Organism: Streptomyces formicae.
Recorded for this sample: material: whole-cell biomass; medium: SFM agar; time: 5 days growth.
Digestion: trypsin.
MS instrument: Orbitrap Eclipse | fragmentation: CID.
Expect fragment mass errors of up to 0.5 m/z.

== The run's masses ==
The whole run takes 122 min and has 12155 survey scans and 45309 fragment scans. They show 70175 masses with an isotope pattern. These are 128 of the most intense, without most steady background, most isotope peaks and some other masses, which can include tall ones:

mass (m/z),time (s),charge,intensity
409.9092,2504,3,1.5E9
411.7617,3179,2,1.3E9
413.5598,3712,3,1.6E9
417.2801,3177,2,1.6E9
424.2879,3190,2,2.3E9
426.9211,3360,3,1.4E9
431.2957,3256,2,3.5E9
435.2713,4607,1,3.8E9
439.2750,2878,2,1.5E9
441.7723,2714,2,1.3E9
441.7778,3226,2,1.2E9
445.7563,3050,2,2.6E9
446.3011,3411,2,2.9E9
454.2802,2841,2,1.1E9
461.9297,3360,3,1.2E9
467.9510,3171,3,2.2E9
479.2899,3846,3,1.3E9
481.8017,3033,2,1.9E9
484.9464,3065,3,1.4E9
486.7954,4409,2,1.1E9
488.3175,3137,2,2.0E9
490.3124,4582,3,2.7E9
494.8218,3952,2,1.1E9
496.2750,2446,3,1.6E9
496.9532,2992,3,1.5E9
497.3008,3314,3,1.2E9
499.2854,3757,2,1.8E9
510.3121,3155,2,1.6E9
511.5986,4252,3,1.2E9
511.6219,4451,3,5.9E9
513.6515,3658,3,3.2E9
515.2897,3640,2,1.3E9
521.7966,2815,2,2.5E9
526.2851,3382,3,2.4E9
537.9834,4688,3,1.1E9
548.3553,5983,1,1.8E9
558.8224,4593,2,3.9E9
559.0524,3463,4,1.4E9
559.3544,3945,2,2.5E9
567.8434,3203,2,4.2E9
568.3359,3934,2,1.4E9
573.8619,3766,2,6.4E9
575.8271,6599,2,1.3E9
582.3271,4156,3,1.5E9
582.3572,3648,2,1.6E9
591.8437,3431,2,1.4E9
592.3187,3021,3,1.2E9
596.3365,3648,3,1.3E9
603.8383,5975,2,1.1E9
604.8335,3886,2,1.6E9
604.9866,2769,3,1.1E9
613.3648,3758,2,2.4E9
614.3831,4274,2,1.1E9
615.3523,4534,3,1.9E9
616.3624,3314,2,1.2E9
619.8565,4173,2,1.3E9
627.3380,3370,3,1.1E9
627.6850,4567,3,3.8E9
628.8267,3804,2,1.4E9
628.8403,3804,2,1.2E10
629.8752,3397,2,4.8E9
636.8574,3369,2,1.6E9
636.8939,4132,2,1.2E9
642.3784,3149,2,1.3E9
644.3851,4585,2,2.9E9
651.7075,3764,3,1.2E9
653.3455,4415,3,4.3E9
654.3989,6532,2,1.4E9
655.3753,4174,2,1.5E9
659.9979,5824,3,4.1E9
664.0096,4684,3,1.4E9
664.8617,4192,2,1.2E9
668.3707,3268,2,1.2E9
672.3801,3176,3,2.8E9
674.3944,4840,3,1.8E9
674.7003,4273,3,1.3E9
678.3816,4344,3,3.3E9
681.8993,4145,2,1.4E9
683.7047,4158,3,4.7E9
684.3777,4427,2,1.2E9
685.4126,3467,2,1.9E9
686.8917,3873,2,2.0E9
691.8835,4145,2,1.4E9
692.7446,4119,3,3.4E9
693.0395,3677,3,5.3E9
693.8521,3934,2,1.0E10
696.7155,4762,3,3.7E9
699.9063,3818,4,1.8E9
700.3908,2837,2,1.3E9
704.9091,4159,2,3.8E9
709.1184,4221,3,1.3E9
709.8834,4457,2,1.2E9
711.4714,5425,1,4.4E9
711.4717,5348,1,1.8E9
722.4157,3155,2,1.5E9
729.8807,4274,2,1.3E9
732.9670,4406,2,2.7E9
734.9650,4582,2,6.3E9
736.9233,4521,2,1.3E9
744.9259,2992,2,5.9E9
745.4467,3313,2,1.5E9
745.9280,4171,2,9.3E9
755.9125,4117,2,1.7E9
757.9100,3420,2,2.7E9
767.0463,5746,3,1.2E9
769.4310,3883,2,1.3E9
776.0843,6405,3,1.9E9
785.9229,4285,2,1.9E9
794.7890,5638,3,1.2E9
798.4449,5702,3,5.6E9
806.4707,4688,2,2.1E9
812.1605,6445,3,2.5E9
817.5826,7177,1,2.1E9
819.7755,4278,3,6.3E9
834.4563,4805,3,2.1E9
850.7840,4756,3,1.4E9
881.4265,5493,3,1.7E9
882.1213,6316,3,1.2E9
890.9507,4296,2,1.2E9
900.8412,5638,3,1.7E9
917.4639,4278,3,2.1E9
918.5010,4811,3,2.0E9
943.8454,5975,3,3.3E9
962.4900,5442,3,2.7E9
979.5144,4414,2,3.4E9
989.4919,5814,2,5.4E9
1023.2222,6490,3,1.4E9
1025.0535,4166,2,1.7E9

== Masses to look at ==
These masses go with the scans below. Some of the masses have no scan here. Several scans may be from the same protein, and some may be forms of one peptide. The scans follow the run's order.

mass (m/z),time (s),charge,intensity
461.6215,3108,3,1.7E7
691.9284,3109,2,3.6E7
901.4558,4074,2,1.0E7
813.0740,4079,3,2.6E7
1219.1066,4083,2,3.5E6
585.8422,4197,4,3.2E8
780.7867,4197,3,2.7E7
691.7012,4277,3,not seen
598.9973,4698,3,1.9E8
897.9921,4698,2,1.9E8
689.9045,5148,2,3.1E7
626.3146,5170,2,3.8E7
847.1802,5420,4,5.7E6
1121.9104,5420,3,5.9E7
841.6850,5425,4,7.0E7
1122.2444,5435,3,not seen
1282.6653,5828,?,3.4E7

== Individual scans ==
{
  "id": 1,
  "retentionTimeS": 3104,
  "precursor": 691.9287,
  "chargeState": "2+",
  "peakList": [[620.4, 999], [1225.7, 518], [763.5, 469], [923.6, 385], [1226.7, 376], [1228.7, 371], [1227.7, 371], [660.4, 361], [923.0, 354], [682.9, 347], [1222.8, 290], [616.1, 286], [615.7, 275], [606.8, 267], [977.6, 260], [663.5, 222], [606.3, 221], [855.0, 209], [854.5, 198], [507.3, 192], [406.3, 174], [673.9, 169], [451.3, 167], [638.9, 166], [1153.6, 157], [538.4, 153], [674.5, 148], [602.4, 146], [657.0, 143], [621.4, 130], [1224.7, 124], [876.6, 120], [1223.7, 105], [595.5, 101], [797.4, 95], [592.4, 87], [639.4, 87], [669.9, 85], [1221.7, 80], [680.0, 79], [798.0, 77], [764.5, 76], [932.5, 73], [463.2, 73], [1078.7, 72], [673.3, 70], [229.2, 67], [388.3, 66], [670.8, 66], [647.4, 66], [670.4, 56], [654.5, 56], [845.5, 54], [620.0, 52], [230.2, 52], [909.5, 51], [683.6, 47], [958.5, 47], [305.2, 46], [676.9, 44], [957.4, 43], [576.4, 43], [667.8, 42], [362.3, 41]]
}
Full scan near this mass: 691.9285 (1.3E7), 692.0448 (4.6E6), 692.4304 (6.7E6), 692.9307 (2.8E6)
Possible peptides:
- [TMTpro]-TTLAPGSK[TMTpro] (0.99)
From: Aconitate hydratase (KY5_6133, A0A291QHG3)
Ions assigned:
ion	m/z
y1	451.3
y2	538.4
y3	595.5
y5	763.5
y6	876.6
y7	977.6
b1	406.3
b2	507.3
b3	620.4
b6	845.5
b7	932.5
b3-H2O	602.4
b4-H2O	673.3
a3	592.4
a4	663.5
p-H2O^2	682.9
b3 M+1	621.4
y5 M+1	764.5

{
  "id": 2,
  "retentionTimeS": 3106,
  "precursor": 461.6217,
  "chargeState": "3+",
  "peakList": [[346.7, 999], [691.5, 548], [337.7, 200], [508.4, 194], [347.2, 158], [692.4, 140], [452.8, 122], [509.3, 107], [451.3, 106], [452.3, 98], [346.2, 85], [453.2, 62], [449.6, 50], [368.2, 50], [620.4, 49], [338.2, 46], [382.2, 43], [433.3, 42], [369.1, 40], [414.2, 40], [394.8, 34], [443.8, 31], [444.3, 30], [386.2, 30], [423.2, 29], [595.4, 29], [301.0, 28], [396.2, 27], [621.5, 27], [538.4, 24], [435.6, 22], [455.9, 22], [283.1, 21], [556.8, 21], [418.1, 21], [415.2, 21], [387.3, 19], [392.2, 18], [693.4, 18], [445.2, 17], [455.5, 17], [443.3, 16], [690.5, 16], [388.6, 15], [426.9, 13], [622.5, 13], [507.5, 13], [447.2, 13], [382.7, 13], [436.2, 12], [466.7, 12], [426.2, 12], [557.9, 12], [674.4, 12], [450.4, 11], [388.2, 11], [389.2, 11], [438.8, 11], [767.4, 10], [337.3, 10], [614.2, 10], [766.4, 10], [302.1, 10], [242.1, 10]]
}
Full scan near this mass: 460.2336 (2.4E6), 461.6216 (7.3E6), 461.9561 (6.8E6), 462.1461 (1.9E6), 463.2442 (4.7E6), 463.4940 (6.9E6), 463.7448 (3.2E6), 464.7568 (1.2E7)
The same neutral mass as scan 1, in a different charge state and at about the same time. Recurring here: scan 1's b3, y1, y2 and y3.
Possible peptides:
- [TMTpro]-TTLAPGSK[TMTpro] (0.99)
From: Aconitate hydratase (KY5_6133, A0A291QHG3)
Ions assigned:
ion	m/z
y1	451.3
y2	538.4
y3	595.4
y5^2	382.2
b3	620.4
b4	691.5
b4^2	346.2
b5^2	394.8
b6^2	423.2
y1-H2O	433.3
b3 M+1	621.5

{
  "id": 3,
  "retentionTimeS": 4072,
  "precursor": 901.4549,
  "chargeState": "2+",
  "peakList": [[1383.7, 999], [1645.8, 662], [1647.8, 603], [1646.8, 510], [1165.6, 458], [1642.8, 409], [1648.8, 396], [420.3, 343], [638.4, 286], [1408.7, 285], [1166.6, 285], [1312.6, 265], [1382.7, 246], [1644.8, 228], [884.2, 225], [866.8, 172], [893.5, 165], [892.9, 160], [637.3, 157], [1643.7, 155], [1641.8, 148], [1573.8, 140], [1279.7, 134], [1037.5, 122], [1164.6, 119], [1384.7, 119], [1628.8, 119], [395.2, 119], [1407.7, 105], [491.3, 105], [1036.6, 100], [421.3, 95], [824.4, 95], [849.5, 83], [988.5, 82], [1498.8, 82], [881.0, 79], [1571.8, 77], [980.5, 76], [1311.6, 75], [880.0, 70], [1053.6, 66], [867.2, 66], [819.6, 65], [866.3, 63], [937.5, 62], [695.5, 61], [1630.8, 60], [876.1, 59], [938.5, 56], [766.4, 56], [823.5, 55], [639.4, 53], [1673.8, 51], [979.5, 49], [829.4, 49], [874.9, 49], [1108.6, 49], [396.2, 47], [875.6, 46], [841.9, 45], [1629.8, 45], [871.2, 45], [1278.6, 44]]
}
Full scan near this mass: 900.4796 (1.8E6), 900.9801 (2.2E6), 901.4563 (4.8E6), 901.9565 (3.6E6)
Possible peptides:
- [TMTpro]-DAFGQNVELEYGR (0.99)
From: Aconitate hydratase (KY5_6133, A0A291QHG3)
Ions assigned:
ion	m/z
y3	395.2
y5	637.3
y6	766.4
y8	979.5
y10	1164.6
y11	1311.6
y12	1382.7
b1	420.3
b2	491.3
b3	638.4
b4	695.5
b5	823.5
b6	937.5
b7	1036.6
b8	1165.6
b9	1278.6
b10	1407.7
b1 M+1	421.3
b3 M+1	639.4
b8 M+1	1166.6

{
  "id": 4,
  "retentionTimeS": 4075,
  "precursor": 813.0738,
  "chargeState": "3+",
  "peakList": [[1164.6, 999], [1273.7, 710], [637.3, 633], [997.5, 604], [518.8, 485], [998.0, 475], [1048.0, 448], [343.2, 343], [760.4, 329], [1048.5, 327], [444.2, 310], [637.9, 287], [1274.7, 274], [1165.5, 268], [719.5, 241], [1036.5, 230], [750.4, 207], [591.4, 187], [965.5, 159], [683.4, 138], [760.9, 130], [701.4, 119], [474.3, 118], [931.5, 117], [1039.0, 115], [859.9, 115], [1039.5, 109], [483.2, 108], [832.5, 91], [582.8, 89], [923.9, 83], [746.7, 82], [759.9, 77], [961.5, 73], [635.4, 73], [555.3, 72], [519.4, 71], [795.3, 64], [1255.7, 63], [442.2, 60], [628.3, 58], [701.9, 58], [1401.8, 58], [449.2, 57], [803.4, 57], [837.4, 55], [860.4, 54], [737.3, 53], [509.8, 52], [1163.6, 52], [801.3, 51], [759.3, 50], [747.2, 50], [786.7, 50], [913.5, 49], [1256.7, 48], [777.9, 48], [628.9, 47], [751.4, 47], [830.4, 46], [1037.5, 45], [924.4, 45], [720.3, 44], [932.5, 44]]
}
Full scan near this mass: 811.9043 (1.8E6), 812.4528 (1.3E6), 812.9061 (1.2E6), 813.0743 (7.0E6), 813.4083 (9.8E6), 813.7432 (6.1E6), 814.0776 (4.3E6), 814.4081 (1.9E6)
Possible peptides:
- [TMTpro]-GSWDSQAQPSQEIQFTPAR (0.99)
From: Aconitate hydratase (KY5_6133, A0A291QHG3)
Ions assigned:
ion	m/z
y3	343.2
y4	444.2
y5	591.4
y6	719.5
y7	832.5
y8	961.5
y11	1273.7
y11^2	637.3
y12	1401.8
y12^2	701.4
b2	449.2
b3	635.4
b4	750.4
b5	837.4
b6	965.5
b7	1036.5
b7^2	518.8
b8	1164.6
b8^2	582.8
b12^2	803.4
b13^2	859.9
b14^2	923.9
b15^2	997.5
b16^2	1048.0
y11-H2O	1255.7
y6 M+1	720.3
b4 M+1	751.4
b7 M+1	1037.5
b8 M+1	1165.5
y11 M+1	1274.7

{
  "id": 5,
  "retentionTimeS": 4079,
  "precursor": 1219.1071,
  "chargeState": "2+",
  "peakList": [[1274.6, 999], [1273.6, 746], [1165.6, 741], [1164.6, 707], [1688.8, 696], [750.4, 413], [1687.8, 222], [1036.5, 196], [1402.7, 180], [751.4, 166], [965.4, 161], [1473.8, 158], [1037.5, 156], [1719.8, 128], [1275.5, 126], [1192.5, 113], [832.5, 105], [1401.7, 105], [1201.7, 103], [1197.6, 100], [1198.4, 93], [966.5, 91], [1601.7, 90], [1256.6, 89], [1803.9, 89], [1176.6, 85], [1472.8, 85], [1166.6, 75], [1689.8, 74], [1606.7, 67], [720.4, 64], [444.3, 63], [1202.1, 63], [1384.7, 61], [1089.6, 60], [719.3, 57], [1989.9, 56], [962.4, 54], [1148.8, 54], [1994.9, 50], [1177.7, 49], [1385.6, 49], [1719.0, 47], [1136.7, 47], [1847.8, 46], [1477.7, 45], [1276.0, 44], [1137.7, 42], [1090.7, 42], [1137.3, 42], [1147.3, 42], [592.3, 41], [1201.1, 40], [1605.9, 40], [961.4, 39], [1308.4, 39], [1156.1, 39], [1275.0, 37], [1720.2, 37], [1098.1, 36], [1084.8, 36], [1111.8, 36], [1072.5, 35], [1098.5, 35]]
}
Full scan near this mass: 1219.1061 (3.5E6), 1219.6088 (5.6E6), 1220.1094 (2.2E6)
The same neutral mass as scan 4, in a different charge state and at about the same time. The peaks in common include that scan's b7, b8, y4, y6, y7, y8, y11 and y12.
Possible peptides:
- [TMTpro]-GSWDSQAQPSQEIQFTPAR (0.99)
From: Aconitate hydratase (KY5_6133, A0A291QHG3)
Ions assigned:
ion	m/z
y4	444.3
y6	719.3
y7	832.5
y8	961.4
y9	1089.6
y10	1176.6
y11	1273.6
y12	1401.7
y13	1472.8
y15	1687.8
b4	750.4
b6	965.4
b7	1036.5
b8	1164.6
b12	1605.9
b13	1719.0
y9-NH3	1072.5
y11-NH3	1256.6
y12-NH3	1384.7
a8	1136.7
b4 M+1	751.4
b6 M+1	966.5
b7 M+1	1037.5
y9 M+1	1090.7
y10 M+1	1177.7
y12-NH3 M+1	1385.6

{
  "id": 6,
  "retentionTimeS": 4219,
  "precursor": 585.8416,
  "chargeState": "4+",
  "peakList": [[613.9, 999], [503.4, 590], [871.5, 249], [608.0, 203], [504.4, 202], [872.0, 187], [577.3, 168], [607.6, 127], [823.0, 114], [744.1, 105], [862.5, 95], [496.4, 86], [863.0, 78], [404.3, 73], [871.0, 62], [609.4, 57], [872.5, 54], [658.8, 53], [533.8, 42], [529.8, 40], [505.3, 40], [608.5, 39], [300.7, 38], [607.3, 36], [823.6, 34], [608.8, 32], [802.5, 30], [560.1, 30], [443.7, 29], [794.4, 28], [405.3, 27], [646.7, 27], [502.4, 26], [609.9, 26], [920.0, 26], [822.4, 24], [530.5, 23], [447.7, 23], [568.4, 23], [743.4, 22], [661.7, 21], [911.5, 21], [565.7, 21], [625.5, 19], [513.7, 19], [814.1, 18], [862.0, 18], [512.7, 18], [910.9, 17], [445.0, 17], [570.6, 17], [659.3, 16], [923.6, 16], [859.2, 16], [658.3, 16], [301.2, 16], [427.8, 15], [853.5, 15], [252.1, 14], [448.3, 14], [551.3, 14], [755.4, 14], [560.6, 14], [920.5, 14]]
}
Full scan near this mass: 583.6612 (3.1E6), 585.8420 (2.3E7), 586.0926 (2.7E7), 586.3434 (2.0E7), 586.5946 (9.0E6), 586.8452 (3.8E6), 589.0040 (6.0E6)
Possible peptides:
- [TMTpro]-VVPPGTGIVHQVNIEHLAR (0.99)
From: Aconitate hydratase (KY5_6133, A0A291QHG3)
Ions assigned:
ion	m/z
y4	496.4
y13^2	743.4
y15^2	822.4
y16^2	871.0
b1	404.3
b2	503.4
y16-NH3^2 or y16-H2O^2	862.5
b1 M+1	405.3
b2 M+1	504.4

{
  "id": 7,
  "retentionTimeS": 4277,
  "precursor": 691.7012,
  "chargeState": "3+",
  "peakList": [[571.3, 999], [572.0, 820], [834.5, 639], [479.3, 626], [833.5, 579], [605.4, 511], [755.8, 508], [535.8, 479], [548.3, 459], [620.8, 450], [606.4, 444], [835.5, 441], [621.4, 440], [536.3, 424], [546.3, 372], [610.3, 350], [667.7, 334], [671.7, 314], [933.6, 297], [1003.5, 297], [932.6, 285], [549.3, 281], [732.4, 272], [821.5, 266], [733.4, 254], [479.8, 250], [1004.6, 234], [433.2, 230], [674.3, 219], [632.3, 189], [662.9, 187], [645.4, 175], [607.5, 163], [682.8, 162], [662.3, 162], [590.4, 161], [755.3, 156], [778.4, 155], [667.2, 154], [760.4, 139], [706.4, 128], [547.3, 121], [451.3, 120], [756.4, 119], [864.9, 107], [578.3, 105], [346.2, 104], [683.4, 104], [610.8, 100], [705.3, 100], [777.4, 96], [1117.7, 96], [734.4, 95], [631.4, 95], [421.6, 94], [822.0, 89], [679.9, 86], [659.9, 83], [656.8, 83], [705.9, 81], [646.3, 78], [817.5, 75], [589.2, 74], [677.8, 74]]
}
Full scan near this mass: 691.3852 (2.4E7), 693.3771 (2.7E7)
Possible peptides:
- [TMTpro]-AVN[Deamidated]DHDLAVTSVLSGNR (0.95)
From: Aconitate hydratase (KY5_6133, A0A291QHG3)
Ions assigned:
ion	m/z
y3	346.2
y4	433.2
y5	546.3
y6	645.4
y7	732.4
y8	833.5
y9	932.6
y10	1003.5
b3	590.4
b4	705.3
b6^2	479.3
b7^2	535.8
b8^2	571.3
b9^2	620.8
b10^2	671.7
b10-H2O^2	662.3
b11-H2O^2	705.9
y5 M+1	547.3
y6 M+1	646.3
y10 M+1	1004.6

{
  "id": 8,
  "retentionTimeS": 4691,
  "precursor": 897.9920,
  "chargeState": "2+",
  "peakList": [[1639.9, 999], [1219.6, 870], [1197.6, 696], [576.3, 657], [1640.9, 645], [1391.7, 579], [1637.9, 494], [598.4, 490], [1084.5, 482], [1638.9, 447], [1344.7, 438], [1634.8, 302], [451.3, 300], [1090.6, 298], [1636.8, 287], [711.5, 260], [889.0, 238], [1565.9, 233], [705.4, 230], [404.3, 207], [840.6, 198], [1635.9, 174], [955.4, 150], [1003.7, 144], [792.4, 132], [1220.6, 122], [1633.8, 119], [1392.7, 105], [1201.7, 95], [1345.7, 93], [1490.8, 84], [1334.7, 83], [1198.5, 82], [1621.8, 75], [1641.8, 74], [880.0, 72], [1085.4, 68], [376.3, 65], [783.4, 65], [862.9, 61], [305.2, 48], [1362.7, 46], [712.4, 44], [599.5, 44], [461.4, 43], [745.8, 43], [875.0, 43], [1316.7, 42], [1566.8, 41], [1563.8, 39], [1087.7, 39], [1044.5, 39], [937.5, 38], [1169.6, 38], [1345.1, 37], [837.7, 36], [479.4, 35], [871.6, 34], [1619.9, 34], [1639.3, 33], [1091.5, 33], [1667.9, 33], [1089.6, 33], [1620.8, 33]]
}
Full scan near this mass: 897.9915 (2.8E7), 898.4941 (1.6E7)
Possible peptides:
- [TMTpro]-VGDESYEIFK[TMTpro] (0.99)
From: Aconitate hydratase (KY5_6133, A0A291QHG3)
Ions assigned:
ion	m/z
y1	451.3
y2	598.4
y3	711.5
y4	840.6
y5	1003.7
y6	1090.6
y7	1219.6
y8	1334.7
y9	1391.7
b1	404.3
b2	461.4
b3	576.3
b4	705.4
b5	792.4
b6	955.4
b7	1084.5
b8	1197.6
b9	1344.7
y7-H2O	1201.7
b6-H2O	937.5
a1	376.3
a8	1169.6
p-H2O^2	889.0
y2 M+1	599.5
y3 M+1	712.4
b7 M+1	1085.4
y6 M+1	1091.5
b8 M+1	1198.5
y7 M+1	1220.6
y9 M+1	1392.7

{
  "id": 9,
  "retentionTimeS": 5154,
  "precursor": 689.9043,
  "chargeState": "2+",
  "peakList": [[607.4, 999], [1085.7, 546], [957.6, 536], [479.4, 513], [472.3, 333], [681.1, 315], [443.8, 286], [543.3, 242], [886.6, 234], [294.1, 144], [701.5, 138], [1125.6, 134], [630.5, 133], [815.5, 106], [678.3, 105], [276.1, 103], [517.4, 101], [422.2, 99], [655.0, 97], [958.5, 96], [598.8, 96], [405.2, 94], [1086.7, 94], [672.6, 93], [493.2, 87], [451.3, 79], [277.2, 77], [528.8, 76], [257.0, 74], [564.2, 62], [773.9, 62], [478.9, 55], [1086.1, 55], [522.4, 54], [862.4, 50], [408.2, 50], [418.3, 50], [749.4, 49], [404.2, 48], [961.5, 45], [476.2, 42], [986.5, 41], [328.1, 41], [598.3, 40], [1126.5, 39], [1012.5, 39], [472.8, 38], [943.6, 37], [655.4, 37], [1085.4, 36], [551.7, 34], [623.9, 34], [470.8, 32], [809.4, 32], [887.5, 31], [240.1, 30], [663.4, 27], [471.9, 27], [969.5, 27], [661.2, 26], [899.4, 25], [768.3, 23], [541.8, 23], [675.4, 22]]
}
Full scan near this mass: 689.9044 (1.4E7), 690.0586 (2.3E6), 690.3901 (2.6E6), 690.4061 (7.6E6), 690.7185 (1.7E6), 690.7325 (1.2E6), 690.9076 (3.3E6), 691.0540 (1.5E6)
Possible peptides:
- [TMTpro]-IVLANAAQQF (0.99)
From: Aconitate hydratase (KY5_6133, A0A291QHG3)
Ions assigned:
ion	m/z
y2	294.1
y3	422.2
y4	493.2
y5	564.2
y6	678.3
y7	749.4
y8	862.4
y9	961.5
b1	418.3
b2	517.4
b3	630.5
b4	701.5
b5	815.5
b6	886.6
b7	957.6
b8	1085.7
y2-H2O	276.1
y3-H2O	404.2
y3-NH3	405.2
y4-NH3	476.2
y6-NH3	661.2
p-H2O^2	681.1
b6 M+1	887.5
b7 M+1	958.5

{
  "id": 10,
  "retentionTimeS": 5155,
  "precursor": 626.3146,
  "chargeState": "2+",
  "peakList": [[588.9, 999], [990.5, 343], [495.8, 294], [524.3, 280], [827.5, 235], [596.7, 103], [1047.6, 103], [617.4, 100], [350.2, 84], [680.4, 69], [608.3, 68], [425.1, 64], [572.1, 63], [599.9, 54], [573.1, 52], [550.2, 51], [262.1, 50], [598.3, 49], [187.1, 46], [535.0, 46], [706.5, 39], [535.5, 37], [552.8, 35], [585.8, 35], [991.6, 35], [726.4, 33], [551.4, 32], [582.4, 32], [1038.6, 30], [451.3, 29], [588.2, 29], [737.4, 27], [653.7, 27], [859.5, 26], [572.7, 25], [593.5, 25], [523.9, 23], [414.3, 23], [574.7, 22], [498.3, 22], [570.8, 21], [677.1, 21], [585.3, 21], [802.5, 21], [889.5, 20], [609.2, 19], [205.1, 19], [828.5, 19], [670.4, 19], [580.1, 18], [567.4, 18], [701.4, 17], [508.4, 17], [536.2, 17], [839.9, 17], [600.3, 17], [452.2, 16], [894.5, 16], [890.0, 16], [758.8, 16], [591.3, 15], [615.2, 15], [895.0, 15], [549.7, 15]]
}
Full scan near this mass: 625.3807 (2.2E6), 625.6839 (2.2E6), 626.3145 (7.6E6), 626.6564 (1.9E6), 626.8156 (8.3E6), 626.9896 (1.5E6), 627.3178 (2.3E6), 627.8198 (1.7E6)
Possible peptides:
- [TMTpro]-FVEFYGEG (0.99)
From: Aconitate hydratase (KY5_6133, A0A291QHG3)
Ions assigned:
ion	m/z
y2	205.1
y3	262.1
y4	425.1
b2	551.4
b3	680.4
b4	827.5
b5	990.5
b6	1047.6
y2-H2O	187.1
p-H2O^2	617.4
b4 M+1	828.5
b5 M+1	991.6

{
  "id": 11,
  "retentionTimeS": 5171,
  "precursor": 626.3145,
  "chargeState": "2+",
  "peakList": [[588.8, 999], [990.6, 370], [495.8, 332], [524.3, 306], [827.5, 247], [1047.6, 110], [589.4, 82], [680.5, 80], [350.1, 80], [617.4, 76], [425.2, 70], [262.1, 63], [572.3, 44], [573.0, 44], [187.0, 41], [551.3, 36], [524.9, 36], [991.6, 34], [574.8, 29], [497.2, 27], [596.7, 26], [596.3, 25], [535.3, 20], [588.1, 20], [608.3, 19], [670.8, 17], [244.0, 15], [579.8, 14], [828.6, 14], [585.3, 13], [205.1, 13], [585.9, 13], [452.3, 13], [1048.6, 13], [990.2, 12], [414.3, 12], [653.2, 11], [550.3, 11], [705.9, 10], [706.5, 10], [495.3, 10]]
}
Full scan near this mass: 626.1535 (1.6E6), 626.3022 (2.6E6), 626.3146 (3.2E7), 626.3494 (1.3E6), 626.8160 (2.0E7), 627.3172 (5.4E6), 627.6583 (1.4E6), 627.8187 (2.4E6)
The same precursor as scan 10 and at about the same time. The peaks in common include that scan's b2, b3, b4, b5, b6, y2, y3 and y4.
Possible peptides:
- [TMTpro]-FVEFYGEG (0.99)
From: Aconitate hydratase (KY5_6133, A0A291QHG3)
Ions assigned:
ion	m/z
y2	205.1
y3	262.1
y4	425.2
y5	572.3
b2	551.3
b3	680.5
b4	827.5
b5	990.6
b6	1047.6
y2-H2O	187.0
p-H2O^2	617.4
b4 M+1	828.6
b5 M+1	991.6
b6 M+1	1048.6

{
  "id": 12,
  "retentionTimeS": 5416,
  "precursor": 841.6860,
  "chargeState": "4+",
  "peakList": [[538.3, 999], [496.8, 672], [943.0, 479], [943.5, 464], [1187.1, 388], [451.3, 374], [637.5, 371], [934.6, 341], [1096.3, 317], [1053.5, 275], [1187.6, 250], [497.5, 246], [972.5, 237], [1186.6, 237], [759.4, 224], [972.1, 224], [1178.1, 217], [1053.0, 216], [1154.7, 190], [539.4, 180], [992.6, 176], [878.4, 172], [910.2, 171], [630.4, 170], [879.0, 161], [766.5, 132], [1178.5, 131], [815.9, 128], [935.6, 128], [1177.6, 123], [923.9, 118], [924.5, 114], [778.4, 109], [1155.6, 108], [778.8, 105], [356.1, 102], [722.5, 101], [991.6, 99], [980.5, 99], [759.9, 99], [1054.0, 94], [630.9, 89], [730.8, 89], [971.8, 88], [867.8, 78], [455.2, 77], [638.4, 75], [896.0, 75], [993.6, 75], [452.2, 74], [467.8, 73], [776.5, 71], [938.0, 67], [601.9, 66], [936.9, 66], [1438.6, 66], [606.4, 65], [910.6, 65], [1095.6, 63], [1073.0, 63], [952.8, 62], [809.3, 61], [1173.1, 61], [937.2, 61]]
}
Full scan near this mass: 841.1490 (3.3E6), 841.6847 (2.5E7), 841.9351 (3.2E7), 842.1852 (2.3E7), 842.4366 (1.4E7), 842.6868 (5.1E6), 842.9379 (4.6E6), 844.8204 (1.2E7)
Possible peptides:
- [TMTpro]-VGFNLVGYGC[Carbamidomethyl]TTC[Carbamidomethyl]IGNSGPLPEEVSK[TMTpro] (0.99)
From: Aconitate hydratase (KY5_6133, A0A291QHG3)
Ions assigned:
ion	m/z
y1	451.3
y2	538.3
y3	637.5
y4	766.5
y6	992.6
y6^2	496.8
y8^2	601.9
y9^2	630.4
y12^2	759.4
y13^2	815.9
y14^2	896.0
y19^2	1187.1
b4	722.5
b6	934.6
b6^2	467.8
b7	991.6
b8	1154.7
b9^2	606.4
b14^2	923.9
b17^2	1053.5
b20^2	1186.6
y5-NH3	878.4
b15-H2O^2	943.5
b20-H2O^2	1177.6
y1 M+1	452.2
y2 M+1	539.4
y3 M+1	638.4
b6 M+1	935.6
y6 M+1	993.6
b8 M+1	1155.6

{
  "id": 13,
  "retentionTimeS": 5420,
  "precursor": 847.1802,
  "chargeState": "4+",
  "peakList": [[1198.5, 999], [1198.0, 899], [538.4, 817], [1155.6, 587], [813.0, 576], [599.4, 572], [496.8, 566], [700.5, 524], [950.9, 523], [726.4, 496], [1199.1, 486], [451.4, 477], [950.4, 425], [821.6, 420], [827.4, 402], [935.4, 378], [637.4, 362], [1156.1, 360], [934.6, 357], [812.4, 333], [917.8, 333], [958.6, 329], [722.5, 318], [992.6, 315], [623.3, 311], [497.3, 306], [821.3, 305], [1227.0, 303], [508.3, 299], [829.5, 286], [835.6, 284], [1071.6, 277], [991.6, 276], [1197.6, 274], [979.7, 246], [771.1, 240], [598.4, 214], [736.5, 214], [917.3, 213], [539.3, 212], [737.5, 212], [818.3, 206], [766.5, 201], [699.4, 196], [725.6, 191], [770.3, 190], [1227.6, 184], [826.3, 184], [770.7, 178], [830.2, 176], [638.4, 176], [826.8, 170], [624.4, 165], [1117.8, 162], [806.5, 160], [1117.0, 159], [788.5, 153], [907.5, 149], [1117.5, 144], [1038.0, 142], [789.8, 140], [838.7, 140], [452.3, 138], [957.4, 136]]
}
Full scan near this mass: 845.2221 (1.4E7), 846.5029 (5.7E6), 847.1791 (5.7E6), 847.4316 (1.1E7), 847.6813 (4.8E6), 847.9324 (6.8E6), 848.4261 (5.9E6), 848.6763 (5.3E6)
Against scan 12, the neutral mass is about 21.98 Da heavier. Shared peaks include that scan's b4, b6, b7, y1, y2, y3 and y4. Moved by the same mass, divided by the ion's charge: scan 12's y13^2 to 827.4, y19^2 to 1198.5.
Possible peptides:
- [TMTpro]-VGFNLVGYGC[Carbamidomethyl]TTC[Carbamidomethyl]IGNSGPLPEEVSK[TMTpro] plus a sodium ion in place of a proton (+21.982 Da), site not determined (0.90)
From: Aconitate hydratase (KY5_6133, A0A291QHG3)
Ions assigned:
ion	m/z
y1	451.4
y2	538.4
y3	637.4
y4	766.5
y13^2	827.4
y15^2	957.4
y19^2	1198.5
y20^2	1227.0
b4	722.5
b5	835.6
b6	934.6
b7	991.6
y1 M+1	452.3
y2 M+1	539.3
y3 M+1	638.4

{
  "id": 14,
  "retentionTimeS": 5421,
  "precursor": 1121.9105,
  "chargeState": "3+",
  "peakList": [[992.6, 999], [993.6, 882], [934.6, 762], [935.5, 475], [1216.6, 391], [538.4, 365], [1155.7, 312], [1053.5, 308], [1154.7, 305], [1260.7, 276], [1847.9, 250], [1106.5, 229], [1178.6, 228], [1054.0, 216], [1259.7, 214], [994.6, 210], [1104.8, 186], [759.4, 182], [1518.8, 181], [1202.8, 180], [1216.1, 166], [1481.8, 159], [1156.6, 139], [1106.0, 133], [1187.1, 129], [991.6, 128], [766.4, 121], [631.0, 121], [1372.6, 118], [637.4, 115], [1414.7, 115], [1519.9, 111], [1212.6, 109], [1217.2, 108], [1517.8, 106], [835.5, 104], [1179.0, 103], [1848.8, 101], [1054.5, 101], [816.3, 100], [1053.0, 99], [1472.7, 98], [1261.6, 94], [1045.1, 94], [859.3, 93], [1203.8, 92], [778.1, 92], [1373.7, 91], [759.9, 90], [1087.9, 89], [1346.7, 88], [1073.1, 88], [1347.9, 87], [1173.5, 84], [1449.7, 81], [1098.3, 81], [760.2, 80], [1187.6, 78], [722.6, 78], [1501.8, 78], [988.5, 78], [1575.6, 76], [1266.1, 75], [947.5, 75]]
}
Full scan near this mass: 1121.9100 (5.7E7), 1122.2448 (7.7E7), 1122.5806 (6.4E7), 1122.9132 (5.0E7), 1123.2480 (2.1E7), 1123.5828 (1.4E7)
Same neutral mass as scan 12, at another charge and at about the same time. The peaks in common include that scan's b17^2, y2, y3, y4, y6, y12^2, y13^2 and y19^2.
Possible peptides:
- [TMTpro]-VGFNLVGYGC[Carbamidomethyl]TTC[Carbamidomethyl]IGNSGPLPEEVSK[TMTpro] (0.99)
From: Aconitate hydratase (KY5_6133, A0A291QHG3)
Ions assigned:
ion	m/z
y2	538.4
y3	637.4
y4	766.4
y6	992.6
y8	1202.8
y9	1259.7
y10	1346.7
y12	1517.8
y12^2	759.4
y13^2	816.3
y19^2	1187.1
y20^2	1216.1
b4	722.6
b5	835.5
b6	934.6
b7	991.6
b8	1154.7
b11	1472.7
b17^2	1053.5
b6 M+1	935.5
y8 M+1	1203.8
y10 M+1	1347.9

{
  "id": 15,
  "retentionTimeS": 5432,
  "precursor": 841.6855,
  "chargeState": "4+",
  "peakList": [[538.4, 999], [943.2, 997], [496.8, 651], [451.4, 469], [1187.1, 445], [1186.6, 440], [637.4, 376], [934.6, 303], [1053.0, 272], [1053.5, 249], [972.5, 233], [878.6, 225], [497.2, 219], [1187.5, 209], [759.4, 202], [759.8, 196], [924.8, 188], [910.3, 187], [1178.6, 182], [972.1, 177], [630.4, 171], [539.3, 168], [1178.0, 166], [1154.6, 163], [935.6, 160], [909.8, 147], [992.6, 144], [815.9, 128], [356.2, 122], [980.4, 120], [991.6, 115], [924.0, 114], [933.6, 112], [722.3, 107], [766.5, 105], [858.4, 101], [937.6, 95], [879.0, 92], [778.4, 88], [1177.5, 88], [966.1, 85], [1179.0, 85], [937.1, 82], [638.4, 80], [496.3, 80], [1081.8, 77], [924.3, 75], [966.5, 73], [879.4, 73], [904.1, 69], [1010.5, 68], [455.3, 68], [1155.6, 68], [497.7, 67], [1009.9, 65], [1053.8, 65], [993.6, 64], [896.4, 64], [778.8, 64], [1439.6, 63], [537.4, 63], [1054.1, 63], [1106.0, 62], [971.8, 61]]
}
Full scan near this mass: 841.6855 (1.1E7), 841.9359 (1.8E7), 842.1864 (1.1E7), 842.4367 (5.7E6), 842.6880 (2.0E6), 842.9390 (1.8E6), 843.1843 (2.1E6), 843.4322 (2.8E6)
Same precursor as scan 12 and at about the same time. Shared peaks include that scan's y2, y3, y4, y6, y6^2, y9^2, y12^2 and y13^2.
Possible peptides:
- [TMTpro]-VGFNLVGYGC[Carbamidomethyl]TTC[Carbamidomethyl]IGNSGPLPEEVSK[TMTpro] (0.99)
From: Aconitate hydratase (KY5_6133, A0A291QHG3)
Ions assigned:
ion	m/z
y1	451.4
y2	538.4
y3	637.4
y4	766.5
y6	992.6
y6^2	496.8
y9^2	630.4
y12^2	759.4
y13^2	815.9
b4	722.3
b6	934.6
b7	991.6
b8	1154.6
b14^2	924.0
b17^2	1053.0
b18^2	1081.8
b20^2	1186.6
y5-NH3	878.6
y15-H2O^2	937.6
b13-H2O^2	858.4
y2 M+1	539.3
y3 M+1	638.4
b6 M+1	935.6
y6 M+1	993.6
b8 M+1	1155.6

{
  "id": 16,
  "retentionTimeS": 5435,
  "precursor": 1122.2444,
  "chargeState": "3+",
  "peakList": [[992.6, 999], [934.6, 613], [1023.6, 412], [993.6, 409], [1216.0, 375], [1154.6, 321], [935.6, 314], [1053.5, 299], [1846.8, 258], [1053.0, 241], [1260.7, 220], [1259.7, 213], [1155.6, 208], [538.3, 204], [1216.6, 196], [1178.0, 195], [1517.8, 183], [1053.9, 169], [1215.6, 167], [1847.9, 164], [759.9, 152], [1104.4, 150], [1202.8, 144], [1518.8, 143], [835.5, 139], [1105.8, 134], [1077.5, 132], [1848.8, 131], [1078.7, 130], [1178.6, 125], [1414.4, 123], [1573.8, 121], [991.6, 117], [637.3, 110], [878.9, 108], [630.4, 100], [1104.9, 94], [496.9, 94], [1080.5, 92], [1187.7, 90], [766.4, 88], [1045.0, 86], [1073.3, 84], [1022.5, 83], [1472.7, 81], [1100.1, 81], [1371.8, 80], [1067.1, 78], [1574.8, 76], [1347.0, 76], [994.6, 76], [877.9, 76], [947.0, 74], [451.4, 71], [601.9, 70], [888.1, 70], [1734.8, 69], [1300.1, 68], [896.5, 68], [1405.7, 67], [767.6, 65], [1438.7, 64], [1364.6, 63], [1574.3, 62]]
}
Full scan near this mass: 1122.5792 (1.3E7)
Compared with scan 12, the neutral mass is about 1.00 Da heavier. The peaks in common include that scan's y1, y2, y3, y4, y6, y6^2, y8^2 and y9^2.
Possible peptides:
- [TMTpro]-VGFNLVGYGC[Carbamidomethyl]TTC[Carbamidomethyl]IGN[Deamidated]SGPLPEEVSK[TMTpro] (0.90)
From: Aconitate hydratase (KY5_6133, A0A291QHG3)
Ions assigned:
ion	m/z
y1	451.4
y2	538.3
y3	637.3
y4	766.4
y6	992.6
y6^2	496.9
y8	1202.8
y8^2	601.9
y9	1259.7
y9^2	630.4
y12	1518.8
y12^2	759.9
y14^2	896.5
y15^2	947.0
y17^2	1077.5
y19^2	1187.7
y20^2	1216.0
b5	835.5
b6	934.6
b7	991.6
b8	1154.6
b10	1371.8
b12	1573.8
b14	1846.8
b17^2	1053.5
b22^2	1300.1
b23^2	1364.6
b24^2	1414.4
b18-H2O^2	1073.3
y18^2 or y7	1105.8
b6 M+1	935.6
y6 M+1	993.6
b8 M+1	1155.6
b14 M+1	1847.9

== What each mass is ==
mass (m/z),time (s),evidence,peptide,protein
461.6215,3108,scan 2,[TMTpro]-TTLAPGSK[TMTpro],Aconitate hydratase (A0A291QHG3)
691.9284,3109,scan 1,[TMTpro]-TTLAPGSK[TMTpro],Aconitate hydratase (A0A291QHG3)
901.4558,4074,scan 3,[TMTpro]-DAFGQNVELEYGR,Aconitate hydratase (A0A291QHG3)
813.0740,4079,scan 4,[TMTpro]-GSWDSQAQPSQEIQFTPAR,Aconitate hydratase (A0A291QHG3)
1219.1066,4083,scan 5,[TMTpro]-GSWDSQAQPSQEIQFTPAR,Aconitate hydratase (A0A291QHG3)
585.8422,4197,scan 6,[TMTpro]-VVPPGTGIVHQVNIEHLAR,Aconitate hydratase (A0A291QHG3)
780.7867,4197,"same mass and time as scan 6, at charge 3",[TMTpro]-VVPPGTGIVHQVNIEHLAR,Aconitate hydratase (A0A291QHG3)
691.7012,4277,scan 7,[TMTpro]-AVN[Deamidated]DHDLAVTSVLSGNR,Aconitate hydratase (A0A291QHG3)
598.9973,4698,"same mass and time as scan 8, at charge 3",[TMTpro]-VGDESYEIFK[TMTpro],Aconitate hydratase (A0A291QHG3)
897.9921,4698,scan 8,[TMTpro]-VGDESYEIFK[TMTpro],Aconitate hydratase (A0A291QHG3)
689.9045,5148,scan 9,[TMTpro]-IVLANAAQQF,Aconitate hydratase (A0A291QHG3)
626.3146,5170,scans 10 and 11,[TMTpro]-FVEFYGEG,Aconitate hydratase (A0A291QHG3)
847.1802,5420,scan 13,[TMTpro]-VGFNLVGYGC[Carbamidomethyl]TTC[Carbamidomethyl]IGNSGPLPEEVSK[TMTpro] + a sodium ion in place of a proton (+21.982 Da) (site open),Aconitate hydratase (A0A291QHG3)
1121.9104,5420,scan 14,[TMTpro]-VGFNLVGYGC[Carbamidomethyl]TTC[Carbamidomethyl]IGNSGPLPEEVSK[TMTpro],Aconitate hydratase (A0A291QHG3)
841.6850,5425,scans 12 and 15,[TMTpro]-VGFNLVGYGC[Carbamidomethyl]TTC[Carbamidomethyl]IGNSGPLPEEVSK[TMTpro],Aconitate hydratase (A0A291QHG3)
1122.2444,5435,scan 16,[TMTpro]-VGFNLVGYGC[Carbamidomethyl]TTC[Carbamidomethyl]IGN[Deamidated]SGPLPEEVSK[TMTpro],Aconitate hydratase (A0A291QHG3)
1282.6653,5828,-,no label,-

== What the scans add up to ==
- Scans 1, 2, 3, 4, 5, 6, 7, 8, 9, 10, 11, 12, 13, 14, 15 and 16: 9 peptides of Aconitate hydratase (KY5_6133, A0A291QHG3). These scans cover residues 14-23, 62-80, 135-147, 167-185, 275-282, 375-384, 477-484 and 502-544 of its 904 residues.